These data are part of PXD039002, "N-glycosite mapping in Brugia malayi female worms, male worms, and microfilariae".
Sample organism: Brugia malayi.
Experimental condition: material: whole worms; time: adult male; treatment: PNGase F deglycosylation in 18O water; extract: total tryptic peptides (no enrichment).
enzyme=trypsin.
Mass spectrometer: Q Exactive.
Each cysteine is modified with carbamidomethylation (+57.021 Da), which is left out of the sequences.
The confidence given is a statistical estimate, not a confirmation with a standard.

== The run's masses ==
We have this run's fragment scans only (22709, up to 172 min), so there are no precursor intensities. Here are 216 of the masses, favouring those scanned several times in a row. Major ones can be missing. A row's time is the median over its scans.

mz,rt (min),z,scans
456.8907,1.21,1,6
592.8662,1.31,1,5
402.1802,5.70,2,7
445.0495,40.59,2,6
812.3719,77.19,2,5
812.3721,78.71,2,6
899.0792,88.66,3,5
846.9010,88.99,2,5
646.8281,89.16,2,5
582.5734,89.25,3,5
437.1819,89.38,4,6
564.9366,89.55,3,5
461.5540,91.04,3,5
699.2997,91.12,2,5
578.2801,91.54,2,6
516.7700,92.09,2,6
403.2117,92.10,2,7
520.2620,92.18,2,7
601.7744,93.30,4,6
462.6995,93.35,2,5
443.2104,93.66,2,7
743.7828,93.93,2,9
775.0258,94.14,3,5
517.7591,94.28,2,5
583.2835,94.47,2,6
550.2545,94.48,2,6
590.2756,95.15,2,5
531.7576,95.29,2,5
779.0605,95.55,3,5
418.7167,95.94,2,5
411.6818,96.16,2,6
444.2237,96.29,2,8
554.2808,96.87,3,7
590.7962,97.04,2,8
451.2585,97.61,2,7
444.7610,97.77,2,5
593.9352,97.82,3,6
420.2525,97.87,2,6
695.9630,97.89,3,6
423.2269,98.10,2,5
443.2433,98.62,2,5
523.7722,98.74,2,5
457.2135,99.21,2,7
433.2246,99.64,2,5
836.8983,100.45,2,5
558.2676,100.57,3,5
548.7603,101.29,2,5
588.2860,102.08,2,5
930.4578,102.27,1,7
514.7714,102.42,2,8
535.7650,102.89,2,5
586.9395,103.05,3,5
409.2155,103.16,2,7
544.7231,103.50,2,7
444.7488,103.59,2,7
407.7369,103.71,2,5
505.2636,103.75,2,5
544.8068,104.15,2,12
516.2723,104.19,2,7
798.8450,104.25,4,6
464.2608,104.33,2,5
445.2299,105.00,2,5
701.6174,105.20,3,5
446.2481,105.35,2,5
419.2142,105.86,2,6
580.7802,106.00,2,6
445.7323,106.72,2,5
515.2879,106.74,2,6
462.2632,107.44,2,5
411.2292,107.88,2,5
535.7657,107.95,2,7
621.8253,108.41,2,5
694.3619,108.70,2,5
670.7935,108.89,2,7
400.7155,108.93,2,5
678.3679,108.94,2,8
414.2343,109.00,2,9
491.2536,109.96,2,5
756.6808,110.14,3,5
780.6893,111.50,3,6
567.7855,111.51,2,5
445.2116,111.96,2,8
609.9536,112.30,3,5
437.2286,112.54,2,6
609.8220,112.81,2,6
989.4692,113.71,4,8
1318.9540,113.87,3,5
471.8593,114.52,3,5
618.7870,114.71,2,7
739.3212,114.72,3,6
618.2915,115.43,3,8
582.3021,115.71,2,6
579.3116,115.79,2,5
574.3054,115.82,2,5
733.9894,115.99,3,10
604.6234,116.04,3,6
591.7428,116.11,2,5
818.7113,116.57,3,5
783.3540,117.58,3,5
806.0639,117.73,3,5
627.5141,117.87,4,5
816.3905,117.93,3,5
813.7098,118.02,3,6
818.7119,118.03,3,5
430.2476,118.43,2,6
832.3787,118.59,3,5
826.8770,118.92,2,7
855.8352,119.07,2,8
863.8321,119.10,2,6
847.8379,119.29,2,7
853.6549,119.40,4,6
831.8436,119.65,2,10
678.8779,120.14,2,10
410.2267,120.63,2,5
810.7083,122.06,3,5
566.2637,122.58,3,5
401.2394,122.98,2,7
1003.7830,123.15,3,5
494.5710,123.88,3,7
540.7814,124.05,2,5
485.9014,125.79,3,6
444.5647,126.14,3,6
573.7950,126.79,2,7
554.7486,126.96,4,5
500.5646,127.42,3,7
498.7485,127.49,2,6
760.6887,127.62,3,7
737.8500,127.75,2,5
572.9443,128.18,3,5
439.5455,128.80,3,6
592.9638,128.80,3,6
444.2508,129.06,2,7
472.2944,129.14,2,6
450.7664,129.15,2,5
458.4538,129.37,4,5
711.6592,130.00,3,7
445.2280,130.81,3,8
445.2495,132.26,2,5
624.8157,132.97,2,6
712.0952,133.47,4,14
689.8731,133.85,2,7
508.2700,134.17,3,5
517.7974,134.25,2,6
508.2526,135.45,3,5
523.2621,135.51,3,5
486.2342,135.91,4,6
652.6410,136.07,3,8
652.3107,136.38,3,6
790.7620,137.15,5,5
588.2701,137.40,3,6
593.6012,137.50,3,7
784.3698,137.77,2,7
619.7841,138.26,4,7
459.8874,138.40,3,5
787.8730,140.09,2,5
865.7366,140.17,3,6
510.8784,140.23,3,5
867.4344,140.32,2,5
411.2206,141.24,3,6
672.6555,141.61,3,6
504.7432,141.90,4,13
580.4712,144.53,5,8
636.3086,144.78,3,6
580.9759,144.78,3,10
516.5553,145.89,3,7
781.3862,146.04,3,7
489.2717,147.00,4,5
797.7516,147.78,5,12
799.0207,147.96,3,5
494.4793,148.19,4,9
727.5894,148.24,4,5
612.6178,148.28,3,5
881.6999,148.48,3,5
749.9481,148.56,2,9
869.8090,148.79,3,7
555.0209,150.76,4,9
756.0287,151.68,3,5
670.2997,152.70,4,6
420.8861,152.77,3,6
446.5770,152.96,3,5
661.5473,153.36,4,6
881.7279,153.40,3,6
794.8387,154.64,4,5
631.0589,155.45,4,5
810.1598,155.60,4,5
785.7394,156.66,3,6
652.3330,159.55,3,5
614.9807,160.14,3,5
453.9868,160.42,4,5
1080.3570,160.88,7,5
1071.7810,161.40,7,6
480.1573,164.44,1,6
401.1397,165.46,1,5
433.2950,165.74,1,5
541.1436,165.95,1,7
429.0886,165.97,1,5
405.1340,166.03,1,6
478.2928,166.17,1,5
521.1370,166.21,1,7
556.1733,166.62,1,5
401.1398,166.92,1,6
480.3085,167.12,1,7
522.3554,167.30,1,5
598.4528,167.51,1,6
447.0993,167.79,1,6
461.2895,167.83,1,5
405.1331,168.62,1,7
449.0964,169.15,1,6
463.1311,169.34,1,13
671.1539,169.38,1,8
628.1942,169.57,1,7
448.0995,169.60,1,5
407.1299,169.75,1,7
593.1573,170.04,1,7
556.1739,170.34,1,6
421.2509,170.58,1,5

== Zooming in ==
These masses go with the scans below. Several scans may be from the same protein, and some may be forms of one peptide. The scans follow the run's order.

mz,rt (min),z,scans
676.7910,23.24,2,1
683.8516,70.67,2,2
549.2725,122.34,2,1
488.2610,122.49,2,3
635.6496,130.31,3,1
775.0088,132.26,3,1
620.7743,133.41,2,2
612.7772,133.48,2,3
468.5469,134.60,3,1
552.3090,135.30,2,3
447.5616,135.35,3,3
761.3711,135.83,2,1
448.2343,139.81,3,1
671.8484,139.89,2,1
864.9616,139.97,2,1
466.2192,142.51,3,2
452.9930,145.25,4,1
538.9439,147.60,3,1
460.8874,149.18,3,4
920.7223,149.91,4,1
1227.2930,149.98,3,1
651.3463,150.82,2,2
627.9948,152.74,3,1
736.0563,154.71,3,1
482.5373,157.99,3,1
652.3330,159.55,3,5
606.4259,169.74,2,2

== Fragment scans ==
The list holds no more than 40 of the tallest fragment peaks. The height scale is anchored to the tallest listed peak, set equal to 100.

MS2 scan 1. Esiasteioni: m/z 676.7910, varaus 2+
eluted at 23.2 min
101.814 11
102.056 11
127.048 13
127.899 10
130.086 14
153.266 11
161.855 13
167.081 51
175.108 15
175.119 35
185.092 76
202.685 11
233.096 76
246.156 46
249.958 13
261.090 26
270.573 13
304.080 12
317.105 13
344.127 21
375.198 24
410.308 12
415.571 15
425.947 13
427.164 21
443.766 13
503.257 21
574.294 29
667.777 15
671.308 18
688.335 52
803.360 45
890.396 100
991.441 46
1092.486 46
Fragment assignments: 175.119 y1 | 246.156 y2 | 375.198 y3 | 503.257 y4 | 574.294 y5 | 688.335 y6 | 803.360 y7 | 890.396 y8 | 991.441 y9 | 1092.486 y10 | 261.090 b2 | 671.308 y6-NH3 | 344.127 b3-H2O | 102.056 a1 | 233.096 a2
Likeliest peptide: EMTTSDNAQEAR - confident, 99%
From: Dihydrolipoamide acetyltransferase component of pyruvate dehydrogenase complex (bma-dbt-1, A0A158Q1K0)

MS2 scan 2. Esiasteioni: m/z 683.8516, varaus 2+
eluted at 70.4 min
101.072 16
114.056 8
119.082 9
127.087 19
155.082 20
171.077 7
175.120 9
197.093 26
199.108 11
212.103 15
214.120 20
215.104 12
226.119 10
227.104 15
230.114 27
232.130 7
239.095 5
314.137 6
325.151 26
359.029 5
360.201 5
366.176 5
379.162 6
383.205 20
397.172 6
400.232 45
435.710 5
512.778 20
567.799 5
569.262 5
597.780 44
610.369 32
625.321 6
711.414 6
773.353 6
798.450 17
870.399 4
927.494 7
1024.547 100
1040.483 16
Fragment assignments: 175.120 y1 | 400.232 y3 | 610.369 y5 | 711.414 y6 | 798.450 y7 | 927.494 y8 | 1024.547 y9 | 512.778 y9++ | 114.056 b1 | 215.104 b2 | 569.262 b5 | 383.205 y3-NH3 | 567.799 y10-H2O++ | 197.093 b2-H2O | 325.151 b3-H2O | 199.108 TP internal | 212.103 TQ-H2O internal | 226.119 QP internal | 227.104 PE internal | 230.114 TQ internal | 314.137 PES internal | 625.321 PESTPI internal | 101.072 Q immonium
Likeliest peptide: [+42.0106]-ATQPESTPIPQR - confident, 99%
From: ATP-dependent 6-phosphofructokinase (Bm8557, A0A0H5S2N9)

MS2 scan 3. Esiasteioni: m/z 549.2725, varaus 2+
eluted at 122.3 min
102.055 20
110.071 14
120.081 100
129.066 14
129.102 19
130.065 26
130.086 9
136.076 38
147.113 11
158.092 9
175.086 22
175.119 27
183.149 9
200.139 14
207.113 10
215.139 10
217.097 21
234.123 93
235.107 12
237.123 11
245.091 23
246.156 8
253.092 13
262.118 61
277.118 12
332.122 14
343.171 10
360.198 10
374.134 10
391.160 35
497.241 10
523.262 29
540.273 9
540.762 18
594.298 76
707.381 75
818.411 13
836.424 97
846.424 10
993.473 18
Fragment assignments: 175.119 y1 | 246.156 y2 | 360.198 y3 | 523.262 y4 | 594.298 y5 | 707.381 y6 | 836.424 y7 | 262.118 b2 | 391.160 b3 | 158.092 y1-NH3 | 343.171 y3-NH3 | 818.411 y7-H2O | 245.091 b2-NH3 | 374.134 b3-NH3 | 234.123 a2 | 540.762 precursor-NH3++ | 207.113 AY-CO internal | 235.107 AY internal | 277.118 FE internal | 102.055 E immonium | 120.081 F immonium | 136.076 Y immonium
Likeliest peptide: NFEIAYNAR - confident, 99%
From: Dihydrolipoamide acetyltransferase component of pyruvate dehydrogenase complex (bma-dbt-1, A0A158Q1K0)

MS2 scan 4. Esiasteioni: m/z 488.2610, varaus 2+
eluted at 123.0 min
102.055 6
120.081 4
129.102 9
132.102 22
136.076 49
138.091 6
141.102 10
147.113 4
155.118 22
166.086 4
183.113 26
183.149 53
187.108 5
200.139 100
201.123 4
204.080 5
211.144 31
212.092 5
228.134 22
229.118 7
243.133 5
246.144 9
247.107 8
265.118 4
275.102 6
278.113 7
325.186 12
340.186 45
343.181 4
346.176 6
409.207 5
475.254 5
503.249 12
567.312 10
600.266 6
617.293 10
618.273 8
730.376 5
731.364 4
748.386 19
Fragment assignments: 132.102 y1 | 246.144 y2 | 409.207 y3 | 748.386 y6 | 228.134 b2 | 325.186 b3 | 567.312 b5 | 730.376 b6 | 229.118 y2-NH3 | 731.364 y6-NH3 | 200.139 a2 | 183.149 LP-CO internal | 211.144 LP internal | 243.133 IE internal | 278.113 YN internal | 340.186 PIE internal | 503.249 PIEY internal | 617.293 PIEYN internal | 102.055 E immonium | 136.076 Y immonium
Likeliest peptide: NLPIEYNL - confident, 99%
From: Major sperm protein (A0A5S6PMP6)

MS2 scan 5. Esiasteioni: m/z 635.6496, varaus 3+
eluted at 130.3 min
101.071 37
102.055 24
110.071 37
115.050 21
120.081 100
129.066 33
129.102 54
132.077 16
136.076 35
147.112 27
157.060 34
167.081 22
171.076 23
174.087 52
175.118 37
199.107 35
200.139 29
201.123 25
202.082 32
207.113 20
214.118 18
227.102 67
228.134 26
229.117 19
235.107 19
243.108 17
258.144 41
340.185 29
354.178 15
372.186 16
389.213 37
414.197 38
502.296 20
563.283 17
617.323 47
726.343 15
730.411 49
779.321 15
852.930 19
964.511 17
Fragment assignments: 147.112 y1 | 389.213 y3 | 502.296 y4 | 617.323 y5 | 730.411 y6 | 964.511 y8 | 202.082 b2 | 129.102 y1-H2O | 258.144 y2-NH3 | 372.186 y3-NH3 | 174.087 a2 | 340.185 PEI internal | 101.071 Q immonium | 102.055 E immonium | 120.081 F immonium
Likeliest peptide: NSPEITNANSFLDINQK - fairly confident, 90%
From: Sulfide:quinone oxidoreductase, mitochondrial (Bm3157, A0A4E9F9M1)

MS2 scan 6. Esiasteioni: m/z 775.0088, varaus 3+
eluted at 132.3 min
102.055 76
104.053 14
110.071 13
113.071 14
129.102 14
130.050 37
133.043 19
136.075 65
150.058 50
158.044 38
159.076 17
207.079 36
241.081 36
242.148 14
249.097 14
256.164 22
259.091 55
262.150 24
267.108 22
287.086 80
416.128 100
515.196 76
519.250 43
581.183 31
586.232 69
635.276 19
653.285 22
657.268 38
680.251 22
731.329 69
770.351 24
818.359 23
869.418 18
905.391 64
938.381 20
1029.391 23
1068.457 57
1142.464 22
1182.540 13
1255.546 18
Fragment assignments: 262.150 y2 | 519.250 y5 | 731.329 y7 | 818.359 y8 | 905.391 y9 | 1068.457 y10 | 267.108 b2 | 653.285 b6 | 1029.391 b9 | 515.196 b9++ | 1142.464 b10 | 1255.546 b11 | 249.097 b2-H2O | 635.276 b6-H2O | 102.055 a1 | 110.071 H immonium | 133.043 C(cam) immonium | 136.075 Y immonium
Likeliest peptide: EHTEGVTDCIIYSSPDAGESR - confident, 99%
From: BMA-HRP-2, isoform a (Bma-hrp-2, A0A0I9NB42)

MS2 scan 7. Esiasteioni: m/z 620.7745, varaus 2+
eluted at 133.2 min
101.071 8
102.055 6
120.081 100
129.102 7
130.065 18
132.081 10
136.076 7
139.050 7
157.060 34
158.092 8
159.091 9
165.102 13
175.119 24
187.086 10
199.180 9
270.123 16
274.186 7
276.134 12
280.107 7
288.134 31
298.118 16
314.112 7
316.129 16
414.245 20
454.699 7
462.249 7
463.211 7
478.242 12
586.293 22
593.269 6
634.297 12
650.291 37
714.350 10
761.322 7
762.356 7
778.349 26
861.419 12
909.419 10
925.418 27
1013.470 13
Fragment assignments: 175.119 y1 | 274.186 y2 | 478.242 y4 | 593.269 y5 | 650.291 y6 | 778.349 y7 | 925.418 y8 | 463.211 y8++ | 316.129 b2 | 158.092 y1-NH3 | 414.245 y4-CH4SO | 586.293 y6-CH4SO | 714.350 y7-CH4SO | 761.322 y7-NH3 | 861.419 y8-CH4SO | 454.699 y8-NH3++ | 298.118 b2-H2O | 102.055 a1 | 288.134 a2 | 276.134 FQ internal | 101.071 Q immonium | 120.081 F immonium | 159.091 W immonium
Likeliest peptide: EWFQGDGM[+15.9949]VR - confident, 99%
From: Major sperm protein (A0A5S6PMP6)

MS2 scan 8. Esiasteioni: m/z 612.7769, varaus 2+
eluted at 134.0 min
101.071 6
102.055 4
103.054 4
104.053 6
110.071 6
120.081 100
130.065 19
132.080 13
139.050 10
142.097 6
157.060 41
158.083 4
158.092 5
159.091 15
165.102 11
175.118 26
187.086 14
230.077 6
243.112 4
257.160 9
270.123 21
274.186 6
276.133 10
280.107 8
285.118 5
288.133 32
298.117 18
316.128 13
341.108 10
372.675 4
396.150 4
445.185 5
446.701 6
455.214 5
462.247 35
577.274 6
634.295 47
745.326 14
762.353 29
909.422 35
Relative to scan 7, this peptide measures about 16.00 Da lighter. Recurring here: scan 7's b2, y1 and y2. Moved by the same mass: scan 7's y4 to 462.247, y5 to 577.274, y6 to 634.295, y7 to 762.353, y8 to 909.422.
Fragment assignments: 175.118 y1 | 274.186 y2 | 462.247 y4 | 577.274 y5 | 634.295 y6 | 762.353 y7 | 909.422 y8 | 455.214 y8++ | 316.128 b2 | 158.092 y1-NH3 | 257.160 y2-NH3 | 745.326 y7-NH3 | 372.675 y7-H2O++ | 446.701 y8-NH3++ | 298.117 b2-H2O | 445.185 b3-H2O | 102.055 a1 | 288.133 a2 | 230.077 GDG internal | 276.133 FQ internal | 101.071 Q immonium | 104.053 M immonium | 120.081 F immonium | 159.091 W immonium
Likeliest peptide: EWFQGDGMVR - confident, 99%
From: Major sperm protein (A0A5S6PMP6)

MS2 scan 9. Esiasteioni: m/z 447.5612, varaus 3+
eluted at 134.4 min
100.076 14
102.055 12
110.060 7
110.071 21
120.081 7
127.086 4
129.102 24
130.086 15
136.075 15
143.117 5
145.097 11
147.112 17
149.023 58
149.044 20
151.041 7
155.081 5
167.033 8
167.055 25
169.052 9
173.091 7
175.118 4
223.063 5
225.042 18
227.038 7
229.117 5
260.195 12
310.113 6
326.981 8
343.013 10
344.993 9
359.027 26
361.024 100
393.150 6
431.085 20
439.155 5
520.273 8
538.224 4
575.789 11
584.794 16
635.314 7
Fragment assignments: 147.112 y1 | 260.195 y2 | 520.273 y9++ | 584.794 y10++ | 635.314 y11++ | 173.091 b2 | 129.102 y1-H2O | 130.086 y1-NH3 | 575.789 y10-H2O++ | 155.081 b2-H2O | 145.097 a2 | 310.113 DGH internal | 439.155 EDGH internal | 102.055 E immonium | 110.071 H immonium
Likeliest peptide: ATEDGHVEIELK - fairly confident, 90%
From: Acyl-coenzyme A thioesterase 13 (Bm9797, A0A0J9XU69)

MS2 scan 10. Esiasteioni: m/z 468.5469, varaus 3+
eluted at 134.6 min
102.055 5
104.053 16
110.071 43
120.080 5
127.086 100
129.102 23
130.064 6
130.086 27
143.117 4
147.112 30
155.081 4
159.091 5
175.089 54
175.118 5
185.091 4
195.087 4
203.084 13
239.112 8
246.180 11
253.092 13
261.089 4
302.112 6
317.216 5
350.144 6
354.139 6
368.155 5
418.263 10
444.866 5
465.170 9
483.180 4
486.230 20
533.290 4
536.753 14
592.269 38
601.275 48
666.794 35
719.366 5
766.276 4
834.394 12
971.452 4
Fragment assignments: 147.112 y1 | 246.180 y2 | 317.216 y3 | 418.263 y4 | 533.290 y5 | 719.366 y6 | 834.394 y7 | 971.452 y8 | 486.230 y8++ | 536.753 y9++ | 601.275 y10++ | 666.794 y11++ | 444.866 y11+++ | 203.084 b2 | 129.102 y1-H2O | 130.086 y1-NH3 | 592.269 y10-H2O++ | 175.089 a2 | 239.112 TH internal | 253.092 HD internal | 261.089 ME internal | 302.112 DW internal | 350.144 ETH-H2O internal | 354.139 THD internal | 368.155 ETH internal | 483.180 ETHD internal | 102.055 E immonium | 104.053 M immonium | 110.071 H immonium | 159.091 W immonium
Likeliest peptide: AMETHDWDTAVK - confident, 99%
From: ATP-dependent 6-phosphofructokinase (Bm8557, A0A0H5S2N9)

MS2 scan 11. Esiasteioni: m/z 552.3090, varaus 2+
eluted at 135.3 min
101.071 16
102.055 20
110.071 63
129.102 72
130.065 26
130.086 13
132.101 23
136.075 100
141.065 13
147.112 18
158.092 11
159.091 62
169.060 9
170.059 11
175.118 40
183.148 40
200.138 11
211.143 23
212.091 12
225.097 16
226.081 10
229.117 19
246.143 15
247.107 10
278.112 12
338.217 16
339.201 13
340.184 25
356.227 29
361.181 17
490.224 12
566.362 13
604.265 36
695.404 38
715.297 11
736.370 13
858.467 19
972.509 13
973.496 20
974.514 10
Against scan 4, the neutral mass is about 128.10 Da heavier. Shared peaks include scan 4's y1 and y2. Shifted by that mass: that scan's b2 to 356.227 (b3 here), b5 to 695.404 (b6 here), b6 to 858.467 (b7 here).
Fragment assignments: 132.101 y1 | 246.143 y2 | 356.227 b3 | 566.362 b5 | 695.404 b6 | 858.467 b7 | 972.509 b8 | 229.117 y2-NH3 | 338.217 b3-H2O | 339.201 b3-NH3 | 340.184 PIE internal | 102.055 E immonium | 136.075 Y immonium
Likeliest peptide: KNLPIEYNL - confident, 99%
From: Major sperm protein (A0A5S6PMP6)
Another precursor seems to contribute: ANQTHALWQNEADR/3 at m/z 551.93, with 175.118 y1 | 361.181 y3 | 490.224 y4 | 604.265 y5 | 736.370 b7

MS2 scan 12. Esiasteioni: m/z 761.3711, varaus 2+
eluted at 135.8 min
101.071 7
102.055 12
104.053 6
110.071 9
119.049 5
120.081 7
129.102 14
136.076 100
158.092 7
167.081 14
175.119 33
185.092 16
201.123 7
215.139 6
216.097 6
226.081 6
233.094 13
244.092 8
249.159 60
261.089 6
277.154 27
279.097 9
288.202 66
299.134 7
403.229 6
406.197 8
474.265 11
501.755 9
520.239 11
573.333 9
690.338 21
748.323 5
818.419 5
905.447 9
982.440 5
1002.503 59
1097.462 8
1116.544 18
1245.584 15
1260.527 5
Fragment assignments: 175.119 y1 | 288.202 y2 | 403.229 y3 | 474.265 y4 | 573.333 y5 | 818.419 y7 | 905.447 y8 | 1002.503 y9 | 501.755 y9++ | 1116.544 y10 | 1245.584 y11 | 277.154 b2 | 406.197 b3 | 520.239 b4 | 158.092 y1-NH3 | 249.159 a2 | 167.081 PS-H2O internal | 185.092 PS internal | 216.097 EN-CO internal | 226.081 EN-H2O internal | 244.092 EN internal | 299.134 NPS internal | 102.055 E immonium | 104.053 M immonium | 136.076 Y immonium
Likeliest peptide: YLENPSNMVADLR - confident, 99%
From: Dihydrolipoamide acetyltransferase component of pyruvate dehydrogenase complex (bma-dbt-1, A0A158Q1K0)

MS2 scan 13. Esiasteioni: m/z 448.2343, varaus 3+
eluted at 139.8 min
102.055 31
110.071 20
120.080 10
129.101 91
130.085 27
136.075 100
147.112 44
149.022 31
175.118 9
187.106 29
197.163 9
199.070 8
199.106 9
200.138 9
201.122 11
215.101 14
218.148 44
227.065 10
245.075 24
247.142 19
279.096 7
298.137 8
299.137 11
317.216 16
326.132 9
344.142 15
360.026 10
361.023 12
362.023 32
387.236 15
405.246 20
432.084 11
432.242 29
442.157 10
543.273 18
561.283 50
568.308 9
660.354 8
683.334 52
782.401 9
Fragment assignments: 147.112 y1 | 218.148 y2 | 317.216 y3 | 432.242 y4 | 561.283 y5 | 660.354 y6 | 405.246 b3 | 568.308 b4 | 683.334 b5 | 782.401 b6 | 129.101 y1-H2O | 130.085 y1-NH3 | 200.138 y2-H2O | 201.122 y2-NH3 | 543.273 y5-H2O | 387.236 b3-H2O | 187.106 DV-CO internal | 215.101 DV internal | 227.065 ED-H2O internal | 245.075 ED internal | 279.096 YD internal | 326.132 DVE-H2O internal | 344.142 DVE internal | 442.157 YYD internal | 102.055 E immonium | 136.075 Y immonium
Likeliest peptide: KLYYDVEDVAK - confident, 99%
From: Dihydrolipoamide acetyltransferase component of pyruvate dehydrogenase complex (bma-dbt-1, A0A158Q1K0)

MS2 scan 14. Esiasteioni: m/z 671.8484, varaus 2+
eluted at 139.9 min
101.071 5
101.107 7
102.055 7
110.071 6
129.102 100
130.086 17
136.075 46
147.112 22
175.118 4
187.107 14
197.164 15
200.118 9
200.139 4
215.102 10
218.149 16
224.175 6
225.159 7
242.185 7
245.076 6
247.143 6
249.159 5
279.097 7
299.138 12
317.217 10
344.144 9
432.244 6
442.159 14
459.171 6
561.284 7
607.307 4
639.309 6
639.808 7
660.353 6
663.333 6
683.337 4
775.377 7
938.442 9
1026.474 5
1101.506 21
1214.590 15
Same neutral mass as scan 13, at another charge and at about the same time. The peaks in common include scan 13's b5, y1, y2, y3, y4, y5 and y6.
Fragment assignments: 147.112 y1 | 218.149 y2 | 317.217 y3 | 432.244 y4 | 561.284 y5 | 660.353 y6 | 775.377 y7 | 938.442 y8 | 1101.506 y9 | 1214.590 y10 | 242.185 b2 | 683.337 b5 | 1026.474 b8 | 129.102 y1-H2O | 130.086 y1-NH3 | 200.139 y2-H2O | 224.175 b2-H2O | 225.159 b2-NH3 | 101.107 a1 | 663.333 precursor-NH3++ | 187.107 DV-CO internal | 215.102 DV internal | 245.076 ED internal | 279.097 YD internal | 344.144 DVE internal | 442.159 YYD internal | 459.171 DVED internal | 102.055 E immonium | 136.075 Y immonium
Likeliest peptide: KLYYDVEDVAK - confident, 99%
From: Dihydrolipoamide acetyltransferase component of pyruvate dehydrogenase complex (bma-dbt-1, A0A158Q1K0)

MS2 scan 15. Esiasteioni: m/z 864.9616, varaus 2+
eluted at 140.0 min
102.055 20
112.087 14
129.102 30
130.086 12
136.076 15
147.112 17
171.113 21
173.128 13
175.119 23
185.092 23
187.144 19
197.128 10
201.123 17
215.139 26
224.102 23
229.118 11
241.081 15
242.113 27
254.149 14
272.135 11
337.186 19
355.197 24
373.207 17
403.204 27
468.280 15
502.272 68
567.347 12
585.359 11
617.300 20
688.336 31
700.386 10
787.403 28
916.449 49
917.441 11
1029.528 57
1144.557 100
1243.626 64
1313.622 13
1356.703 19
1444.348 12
Fragment assignments: 175.119 y1 | 403.204 y4 | 502.272 y5 | 617.300 y6 | 688.336 y7 | 787.403 y8 | 916.449 y9 | 1029.528 y10 | 1144.557 y11 | 1243.626 y12 | 1356.703 y13 | 171.113 b2 | 373.207 b4 | 585.359 b6 | 700.386 b7 | 272.135 y2-NH3 | 254.149 b3-H2O | 355.197 b4-H2O | 468.280 b5-H2O | 567.347 b6-H2O | 187.144 TL-CO internal | 197.128 TL-H2O internal | 201.123 DI-CO internal | 215.139 TL internal | 229.118 DI internal | 102.055 E immonium | 112.087 R-NH3 immonium
Likeliest peptide: IGTTLVDIEVADVGGNR - confident, 99%
From: Dihydrolipoamide acetyltransferase component of pyruvate dehydrogenase complex (bma-dbt-1, A0A158Q1K0)

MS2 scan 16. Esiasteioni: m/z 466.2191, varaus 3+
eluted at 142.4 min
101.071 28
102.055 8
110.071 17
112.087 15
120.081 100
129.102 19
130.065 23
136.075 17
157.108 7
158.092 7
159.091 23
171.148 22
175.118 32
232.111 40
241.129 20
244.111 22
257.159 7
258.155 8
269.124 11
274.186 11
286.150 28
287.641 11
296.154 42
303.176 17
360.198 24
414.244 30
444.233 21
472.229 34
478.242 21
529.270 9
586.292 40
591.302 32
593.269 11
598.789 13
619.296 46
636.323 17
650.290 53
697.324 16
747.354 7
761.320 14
Relative to scan 7, this peptide measures about 156.10 Da heavier. The peaks in common include scan 7's y1, y2, y4, y5 and y6. Moved by the same mass: scan 7's b2 to 472.229 (b3 here).
Fragment assignments: 175.118 y1 | 274.186 y2 | 478.242 y4 | 593.269 y5 | 650.290 y6 | 286.150 b2 | 472.229 b3 | 619.296 b4 | 747.354 b5 | 157.108 y1-H2O | 158.092 y1-NH3 | 257.159 y2-NH3 | 414.244 y4-CH4SO | 529.270 y5-CH4SO | 586.292 y6-CH4SO | 761.320 y7-NH3 | 269.124 b2-NH3 | 258.155 a2 | 444.233 a3 | 591.302 a4 | 101.071 Q immonium | 102.055 E immonium | 112.087 R-NH3 immonium | 120.081 F immonium | 159.091 W immonium
Likeliest peptide: REWFQGDGM[+15.9949]VR - confident, 99%
From: Major sperm protein (A0A5S6PMP6)

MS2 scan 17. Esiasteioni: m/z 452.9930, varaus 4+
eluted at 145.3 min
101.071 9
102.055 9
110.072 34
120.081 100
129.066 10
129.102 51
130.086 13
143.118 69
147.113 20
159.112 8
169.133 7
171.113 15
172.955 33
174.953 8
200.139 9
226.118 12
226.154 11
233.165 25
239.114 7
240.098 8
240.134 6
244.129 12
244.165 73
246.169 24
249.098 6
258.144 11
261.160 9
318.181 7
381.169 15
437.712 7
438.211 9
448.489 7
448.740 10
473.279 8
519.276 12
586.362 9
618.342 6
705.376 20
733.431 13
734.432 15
Fragment assignments: 147.113 y1 | 519.276 y4 | 618.342 y5 | 705.376 y6 | 129.102 y1-H2O | 130.086 y1-NH3 | 258.144 y2-H2O | 239.114 b2-H2O | 240.098 b2-NH3 | 381.169 b6-H2O++ | 437.712 b7-H2O++ | 438.211 b7-NH3++ | 101.071 a1 | 448.489 precursor-H2O++++ | 448.740 precursor-NH3++++ | 102.055 E immonium | 110.072 H immonium
Likeliest peptide: QQQQHELVISVDKEK - fairly confident, 90%
From: Bm1715 (Bm1715, A0A1I9GCK0)

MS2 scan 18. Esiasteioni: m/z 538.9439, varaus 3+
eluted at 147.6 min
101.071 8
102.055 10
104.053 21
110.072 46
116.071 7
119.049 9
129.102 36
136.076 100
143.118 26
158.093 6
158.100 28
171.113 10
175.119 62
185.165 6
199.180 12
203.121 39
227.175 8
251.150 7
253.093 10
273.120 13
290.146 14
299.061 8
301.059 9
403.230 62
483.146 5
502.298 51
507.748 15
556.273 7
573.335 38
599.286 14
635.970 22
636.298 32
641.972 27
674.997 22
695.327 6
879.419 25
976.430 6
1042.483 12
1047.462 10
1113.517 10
Fragment assignments: 175.119 y1 | 290.146 y2 | 403.230 y3 | 502.298 y4 | 573.335 y5 | 227.175 b2 | 879.419 b8 | 1042.483 b9 | 1113.517 b10 | 158.093 y1-NH3 | 273.120 y2-NH3 | 199.180 a2 | 143.118 AV-CO internal | 171.113 AV internal | 251.150 LH internal | 253.093 HD internal | 483.146 HDDD internal | 110.072 H immonium | 136.076 Y immonium
Likeliest peptide: LLLHDDDGYAVIDR - confident, 99%
From: Bm1715 (Bm1715, A0A1I9GCK0)

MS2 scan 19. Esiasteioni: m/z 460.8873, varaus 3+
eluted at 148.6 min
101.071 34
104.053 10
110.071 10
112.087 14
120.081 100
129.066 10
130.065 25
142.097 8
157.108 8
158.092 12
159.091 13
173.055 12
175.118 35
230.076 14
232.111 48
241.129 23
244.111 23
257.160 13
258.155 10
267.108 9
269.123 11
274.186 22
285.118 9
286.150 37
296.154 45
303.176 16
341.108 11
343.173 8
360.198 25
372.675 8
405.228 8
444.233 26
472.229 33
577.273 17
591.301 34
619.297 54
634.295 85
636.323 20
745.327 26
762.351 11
Against scan 16, the neutral mass is about 16.00 Da lighter. The peaks in common include that scan's b2, b3, b4, y1 and y2. Shifted by that mass: scan 16's y5 to 577.273, y6 to 634.295.
Fragment assignments: 175.118 y1 | 274.186 y2 | 405.228 y3 | 577.273 y5 | 634.295 y6 | 762.351 y7 | 286.150 b2 | 472.229 b3 | 619.297 b4 | 157.108 y1-H2O | 158.092 y1-NH3 | 257.160 y2-NH3 | 745.327 y7-NH3 | 372.675 y7-H2O++ | 269.123 b2-NH3 | 258.155 a2 | 444.233 a3 | 591.301 a4 | 173.055 GD internal | 230.076 GDG internal | 101.071 Q immonium | 104.053 M immonium | 112.087 R-NH3 immonium | 120.081 F immonium | 159.091 W immonium
Likeliest peptide: REWFQGDGMVR - confident, 99%
From: Major sperm protein (A0A5S6PMP6)

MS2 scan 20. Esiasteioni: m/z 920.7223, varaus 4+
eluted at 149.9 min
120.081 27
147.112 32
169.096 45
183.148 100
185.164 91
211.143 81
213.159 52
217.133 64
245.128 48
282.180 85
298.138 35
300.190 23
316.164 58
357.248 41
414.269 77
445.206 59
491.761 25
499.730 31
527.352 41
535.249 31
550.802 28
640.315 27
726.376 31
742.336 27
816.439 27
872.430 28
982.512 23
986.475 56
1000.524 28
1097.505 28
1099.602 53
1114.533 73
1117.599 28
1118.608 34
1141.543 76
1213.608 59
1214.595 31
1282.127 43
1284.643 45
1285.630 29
Fragment assignments: 147.112 y1 | 357.248 y3 | 414.269 y4 | 527.352 y5 | 872.430 y8 | 986.475 y9 | 1114.533 y10 | 1213.608 y11 | 1284.643 y12 | 1141.543 y22++ | 1282.127 y25++ | 213.159 b2 | 300.190 b3 | 816.439 b8 | 1117.599 b11 | 1097.505 y10-NH3 | 282.180 b3-H2O | 1000.524 b10-H2O | 1099.602 b11-H2O | 185.164 a2 | 169.096 AP internal | 183.148 PI-CO internal | 211.143 PI internal | 217.133 PF-CO internal | 245.128 PF internal | 298.138 AEP internal | 316.164 APF internal | 445.206 PFAE internal | 120.081 F immonium | 1118.608 b11 13C
Likeliest peptide: IVSSSTQLTTVPIAPFAEPAEANAAVQNDDDLGPLK - fairly confident, 90%
From: ATP-dependent 6-phosphofructokinase (Bm8557, A0A0H5S2N9)

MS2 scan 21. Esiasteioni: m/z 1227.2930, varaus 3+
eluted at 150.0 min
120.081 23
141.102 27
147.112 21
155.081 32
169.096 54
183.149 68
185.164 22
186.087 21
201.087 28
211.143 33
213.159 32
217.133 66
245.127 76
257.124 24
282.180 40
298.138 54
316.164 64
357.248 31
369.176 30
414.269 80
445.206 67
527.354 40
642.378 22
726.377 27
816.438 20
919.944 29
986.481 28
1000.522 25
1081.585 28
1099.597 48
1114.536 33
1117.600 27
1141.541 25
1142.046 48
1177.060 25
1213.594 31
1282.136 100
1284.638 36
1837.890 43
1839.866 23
Same neutral mass as scan 20, at another charge and at about the same time. Shared peaks include scan 20's y4, y5, y9, y10, y11, y12, y22++ and y25++.
Fragment assignments: 147.112 y1 | 357.248 y3 | 414.269 y4 | 527.354 y5 | 642.378 y6 | 986.481 y9 | 1114.536 y10 | 1213.594 y11 | 1284.638 y12 | 1837.890 y18 | 1141.541 y22++ | 1177.060 y23++ | 1282.136 y25++ | 213.159 b2 | 816.438 b8 | 1117.600 b11 | 282.180 b3-H2O | 1000.522 b10-H2O | 1099.597 b11-H2O | 185.164 a2 | 141.102 AP-CO internal | 155.081 GP internal | 169.096 AP internal | 183.149 PI-CO internal | 186.087 AN internal | 201.087 AE internal | 211.143 PI internal | 217.133 PF-CO internal | 245.127 PF internal | 257.124 ANA internal | 298.138 AEP internal | 316.164 APF internal | 369.176 AEPA internal | 445.206 PFAE internal | 120.081 F immonium | 1142.046 y22++ 13C
Likeliest peptide: IVSSSTQLTTVPIAPFAEPAEANAAVQNDDDLGPLK - fairly confident, 90%
From: ATP-dependent 6-phosphofructokinase (Bm8557, A0A0H5S2N9)

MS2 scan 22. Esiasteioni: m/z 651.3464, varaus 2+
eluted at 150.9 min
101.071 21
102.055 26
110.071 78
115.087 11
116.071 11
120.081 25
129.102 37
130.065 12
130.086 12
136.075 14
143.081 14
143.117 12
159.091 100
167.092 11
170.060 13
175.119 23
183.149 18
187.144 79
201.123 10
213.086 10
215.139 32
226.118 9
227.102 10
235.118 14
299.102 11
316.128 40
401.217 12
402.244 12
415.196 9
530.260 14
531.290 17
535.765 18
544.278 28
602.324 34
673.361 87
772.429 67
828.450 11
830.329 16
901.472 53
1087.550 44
Fragment assignments: 175.119 y1 | 402.244 y3 | 531.290 y4 | 602.324 y5 | 673.361 y6 | 772.429 y7 | 901.472 y8 | 1087.550 y9 | 544.278 y9++ | 215.139 b2 | 401.217 b3 | 530.260 b4 | 535.765 y9-NH3++ | 187.144 a2 | 115.087 AA-CO internal | 143.081 AA internal | 316.128 WE internal | 415.196 WEV internal | 102.055 E immonium | 159.091 W immonium
Likeliest peptide: TLWEVAAELNR - confident, 99%
From: Dihydrolipoamide acetyltransferase component of pyruvate dehydrogenase complex (bma-dbt-1, A0A158Q1K0)

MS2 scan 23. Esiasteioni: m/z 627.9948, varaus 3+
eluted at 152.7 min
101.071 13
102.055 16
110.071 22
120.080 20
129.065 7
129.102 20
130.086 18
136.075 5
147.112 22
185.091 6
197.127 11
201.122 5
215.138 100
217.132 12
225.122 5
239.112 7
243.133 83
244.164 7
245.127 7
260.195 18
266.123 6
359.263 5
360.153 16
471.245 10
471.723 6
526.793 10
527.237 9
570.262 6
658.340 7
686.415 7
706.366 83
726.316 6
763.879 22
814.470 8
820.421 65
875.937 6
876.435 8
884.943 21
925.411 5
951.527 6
Fragment assignments: 147.112 y1 | 260.195 y2 | 359.263 y3 | 244.164 y4++ | 686.415 y6 | 814.470 y7 | 951.527 y8 | 526.793 y9++ | 706.366 y12++ | 763.879 y13++ | 820.421 y14++ | 884.943 y15++ | 243.133 b2 | 471.245 b4 | 129.102 y1-H2O | 130.086 y1-NH3 | 875.937 y15-H2O++ | 876.435 y15-NH3++ | 225.122 b2-H2O | 215.138 a2 | 217.132 PF-CO internal | 239.112 TH internal | 245.127 PF internal | 266.123 HQ internal | 360.153 DPF internal | 726.316 PFDTHQ internal | 101.071 Q immonium | 102.055 E immonium | 110.071 H immonium | 120.080 F immonium
Likeliest peptide: IELDPFDTHQAQQVLK - confident, 99%
From: BMA-DAB-1 (Bma-dab-1, A0A0I9N9D1)

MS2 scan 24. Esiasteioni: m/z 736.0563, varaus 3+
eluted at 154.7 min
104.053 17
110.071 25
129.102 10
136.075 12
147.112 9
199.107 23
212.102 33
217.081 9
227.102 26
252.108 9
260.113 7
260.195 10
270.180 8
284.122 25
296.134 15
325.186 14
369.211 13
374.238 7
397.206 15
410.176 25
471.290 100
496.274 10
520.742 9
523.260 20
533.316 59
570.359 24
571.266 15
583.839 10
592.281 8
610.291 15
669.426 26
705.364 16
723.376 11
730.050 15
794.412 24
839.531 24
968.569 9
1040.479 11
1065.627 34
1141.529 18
Fragment assignments: 147.112 y1 | 260.195 y2 | 374.238 y3 | 471.290 y4 | 570.359 y5 | 669.426 y6 | 839.531 y8 | 968.569 y9 | 1065.627 y10 | 533.316 y10++ | 583.839 y11++ | 296.134 b3 | 410.176 b4 | 523.260 b5 | 610.291 b6 | 723.376 b7 | 794.412 b8 | 1040.479 b10 | 520.742 b10++ | 1141.529 b11 | 571.266 b11++ | 129.102 y1-H2O | 592.281 b6-H2O | 705.364 b7-H2O | 730.050 precursor-H2O+++ | 199.107 TP internal | 212.102 PN internal | 217.081 DT internal | 227.102 PE internal | 252.108 HN internal | 270.180 GLV internal | 284.122 PEG internal | 325.186 PNI internal | 397.206 PEGL internal | 496.274 PEGLV internal | 104.053 M immonium | 110.071 H immonium
Likeliest peptide: ASHNISIAMDTPEGLVVPNIK - confident, 99%
From: Dihydrolipoamide acetyltransferase component of pyruvate dehydrogenase complex (bma-dbt-1, A0A158Q1K0)

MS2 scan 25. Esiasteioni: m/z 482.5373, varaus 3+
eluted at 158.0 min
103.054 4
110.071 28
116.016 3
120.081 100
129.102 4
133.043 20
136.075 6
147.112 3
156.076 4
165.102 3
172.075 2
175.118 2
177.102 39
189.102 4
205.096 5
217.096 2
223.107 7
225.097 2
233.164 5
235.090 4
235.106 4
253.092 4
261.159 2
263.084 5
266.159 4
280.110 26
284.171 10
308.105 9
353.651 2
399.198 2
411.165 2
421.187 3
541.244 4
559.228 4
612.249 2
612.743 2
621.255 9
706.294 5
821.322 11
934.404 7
Fragment assignments: 147.112 y1 | 284.171 y2 | 399.198 y3 | 559.228 y4 | 706.294 y5 | 353.651 y5++ | 821.322 y6 | 411.165 y6++ | 934.404 y7 | 541.244 y8++ | 621.255 y9++ | 205.096 b2 | 129.102 y1-H2O | 266.159 y2-H2O | 612.249 y9-H2O++ | 612.743 y9-NH3++ | 177.102 a2 | 225.097 DH-CO internal | 233.164 FL-CO internal | 253.092 DH internal | 261.159 FL internal | 280.110 FC-CO internal | 308.105 FC internal | 421.187 CFL internal | 110.071 H immonium | 120.081 F immonium | 133.043 C(cam) immonium
Likeliest peptide: GFCFLDFCDHK - confident, 99%
From: BMA-HRP-2, isoform a (Bma-hrp-2, A0A0I9NB42)

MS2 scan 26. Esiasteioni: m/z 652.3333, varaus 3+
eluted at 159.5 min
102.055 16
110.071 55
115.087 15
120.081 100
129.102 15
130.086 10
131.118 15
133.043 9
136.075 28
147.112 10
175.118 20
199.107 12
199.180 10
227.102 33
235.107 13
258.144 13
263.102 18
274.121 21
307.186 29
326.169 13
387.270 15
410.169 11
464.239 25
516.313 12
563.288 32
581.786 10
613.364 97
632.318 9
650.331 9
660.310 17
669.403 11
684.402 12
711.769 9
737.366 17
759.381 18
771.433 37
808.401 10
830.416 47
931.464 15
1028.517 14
Fragment assignments: 175.118 y1 | 387.270 y3 | 516.313 y4 | 613.364 y5 | 307.186 y5++ | 684.402 y6 | 771.433 y7 | 931.464 y8 | 1028.517 y9 | 563.288 y10++ | 263.102 b2 | 410.169 b3 | 660.310 b5 | 759.381 b6 | 830.416 b7 | 464.239 b8++ | 235.107 a2 | 632.318 a5 | 199.107 PE-CO internal | 227.102 PE internal | 326.169 PEV internal | 102.055 E immonium | 110.071 H immonium | 120.081 F immonium | 133.043 C(cam) immonium
Likeliest peptide: FDFIHVAPPCSAPEVLR - confident, 99%
From: Sulfide:quinone oxidoreductase, mitochondrial (Bm3157, A0A4E9F9M1)

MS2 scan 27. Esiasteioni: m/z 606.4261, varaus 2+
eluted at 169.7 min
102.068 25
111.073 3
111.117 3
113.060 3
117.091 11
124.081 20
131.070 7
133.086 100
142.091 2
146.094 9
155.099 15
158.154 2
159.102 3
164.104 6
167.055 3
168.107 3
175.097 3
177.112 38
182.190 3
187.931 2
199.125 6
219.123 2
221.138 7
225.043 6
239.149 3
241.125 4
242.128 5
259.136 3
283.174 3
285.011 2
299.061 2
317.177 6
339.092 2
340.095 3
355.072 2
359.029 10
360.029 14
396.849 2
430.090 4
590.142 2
Fragment assignments: none made
Likeliest peptide: no reliable match

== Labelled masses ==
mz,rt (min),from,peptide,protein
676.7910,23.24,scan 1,EMTTSDNAQEAR,bma-dbt-1
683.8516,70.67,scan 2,[+42.0106]-ATQPESTPIPQR,ATP-dependent 6-phosphofructokinase (A0A0H5S2N9)
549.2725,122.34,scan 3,NFEIAYNAR,bma-dbt-1
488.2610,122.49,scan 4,NLPIEYNL,Major sperm protein (A0A5S6PMP6)
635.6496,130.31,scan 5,NSPEITNANSFLDINQK,"Sulfide:quinone oxidoreductase, mitochondrial (A0A4E9F9M1)"
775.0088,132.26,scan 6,EHTEGVTDCIIYSSPDAGESR,Bma-hrp-2
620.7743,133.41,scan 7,EWFQGDGM[+15.9949]VR,Major sperm protein (A0A5S6PMP6)
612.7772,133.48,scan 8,EWFQGDGMVR,Major sperm protein (A0A5S6PMP6)
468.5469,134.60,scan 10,AMETHDWDTAVK,ATP-dependent 6-phosphofructokinase (A0A0H5S2N9)
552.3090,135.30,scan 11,KNLPIEYNL,Major sperm protein (A0A5S6PMP6)
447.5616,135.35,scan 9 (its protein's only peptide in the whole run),ATEDGHVEIELK,Acyl-coenzyme A thioesterase 13 (A0A0J9XU69) (rests on one peptide)
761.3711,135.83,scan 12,YLENPSNMVADLR,bma-dbt-1
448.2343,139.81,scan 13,KLYYDVEDVAK,bma-dbt-1
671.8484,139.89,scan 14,KLYYDVEDVAK,bma-dbt-1
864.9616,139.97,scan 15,IGTTLVDIEVADVGGNR,bma-dbt-1
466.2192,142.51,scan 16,REWFQGDGM[+15.9949]VR,Major sperm protein (A0A5S6PMP6)
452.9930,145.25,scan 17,QQQQHELVISVDKEK,Bm1715 (A0A1I9GCK0)
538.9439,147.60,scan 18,LLLHDDDGYAVIDR,Bm1715 (A0A1I9GCK0)
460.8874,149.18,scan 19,REWFQGDGMVR,Major sperm protein (A0A5S6PMP6)
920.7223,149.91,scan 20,IVSSSTQLTTVPIAPFAEPAEANAAVQNDDDLGPLK,ATP-dependent 6-phosphofructokinase (A0A0H5S2N9)
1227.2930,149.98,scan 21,IVSSSTQLTTVPIAPFAEPAEANAAVQNDDDLGPLK,ATP-dependent 6-phosphofructokinase (A0A0H5S2N9)
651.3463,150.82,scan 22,TLWEVAAELNR,bma-dbt-1
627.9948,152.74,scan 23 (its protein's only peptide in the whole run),IELDPFDTHQAQQVLK,Bma-dab-1 (rests on one peptide)
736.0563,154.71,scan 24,ASHNISIAMDTPEGLVVPNIK,bma-dbt-1
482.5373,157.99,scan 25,GFCFLDFCDHK,Bma-hrp-2
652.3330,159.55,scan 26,FDFIHVAPPCSAPEVLR,"Sulfide:quinone oxidoreductase, mitochondrial (A0A4E9F9M1)"
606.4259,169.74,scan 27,not assigned,-

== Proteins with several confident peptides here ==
- Scans 1, 3, 12, 13, 14, 15, 22 and 24: 7 peptides of Dihydrolipoamide acetyltransferase component of pyruvate dehydrogenase complex (bma-dbt-1, A0A158Q1K0). These scans cover residues 84-111, 118-129, 251-259, 295-315, 321-331 and 425-437 of its 437 residues.
- Scans 2, 10, 20 and 21: 3 peptides of ATP-dependent 6-phosphofructokinase (Bm8557, A0A0H5S2N9). These scans cover residues 2-49 and 430-441 of its 849 residues.
- Scans 4, 7, 8, 11, 16 and 19: 4 peptides of Major sperm protein (A0A5S6PMP6). These scans cover residues 107-117 and 119-127 of its 127 residues.
- Scans 5 and 26: 2 peptides of Sulfide:quinone oxidoreductase, mitochondrial (Bm3157, A0A4E9F9M1). These scans cover residues 262-295 of its 425 residues.
- Scans 6 and 25: 2 peptides of BMA-HRP-2, isoform a (Bma-hrp-2, A0A0I9NB42). These scans cover residues 396-416 and 420-430 of its 709 residues.
- Scans 17 and 18: 2 peptides of Bm1715 (Bm1715, A0A1I9GCK0). These scans cover residues 201-229 of its 4645 residues.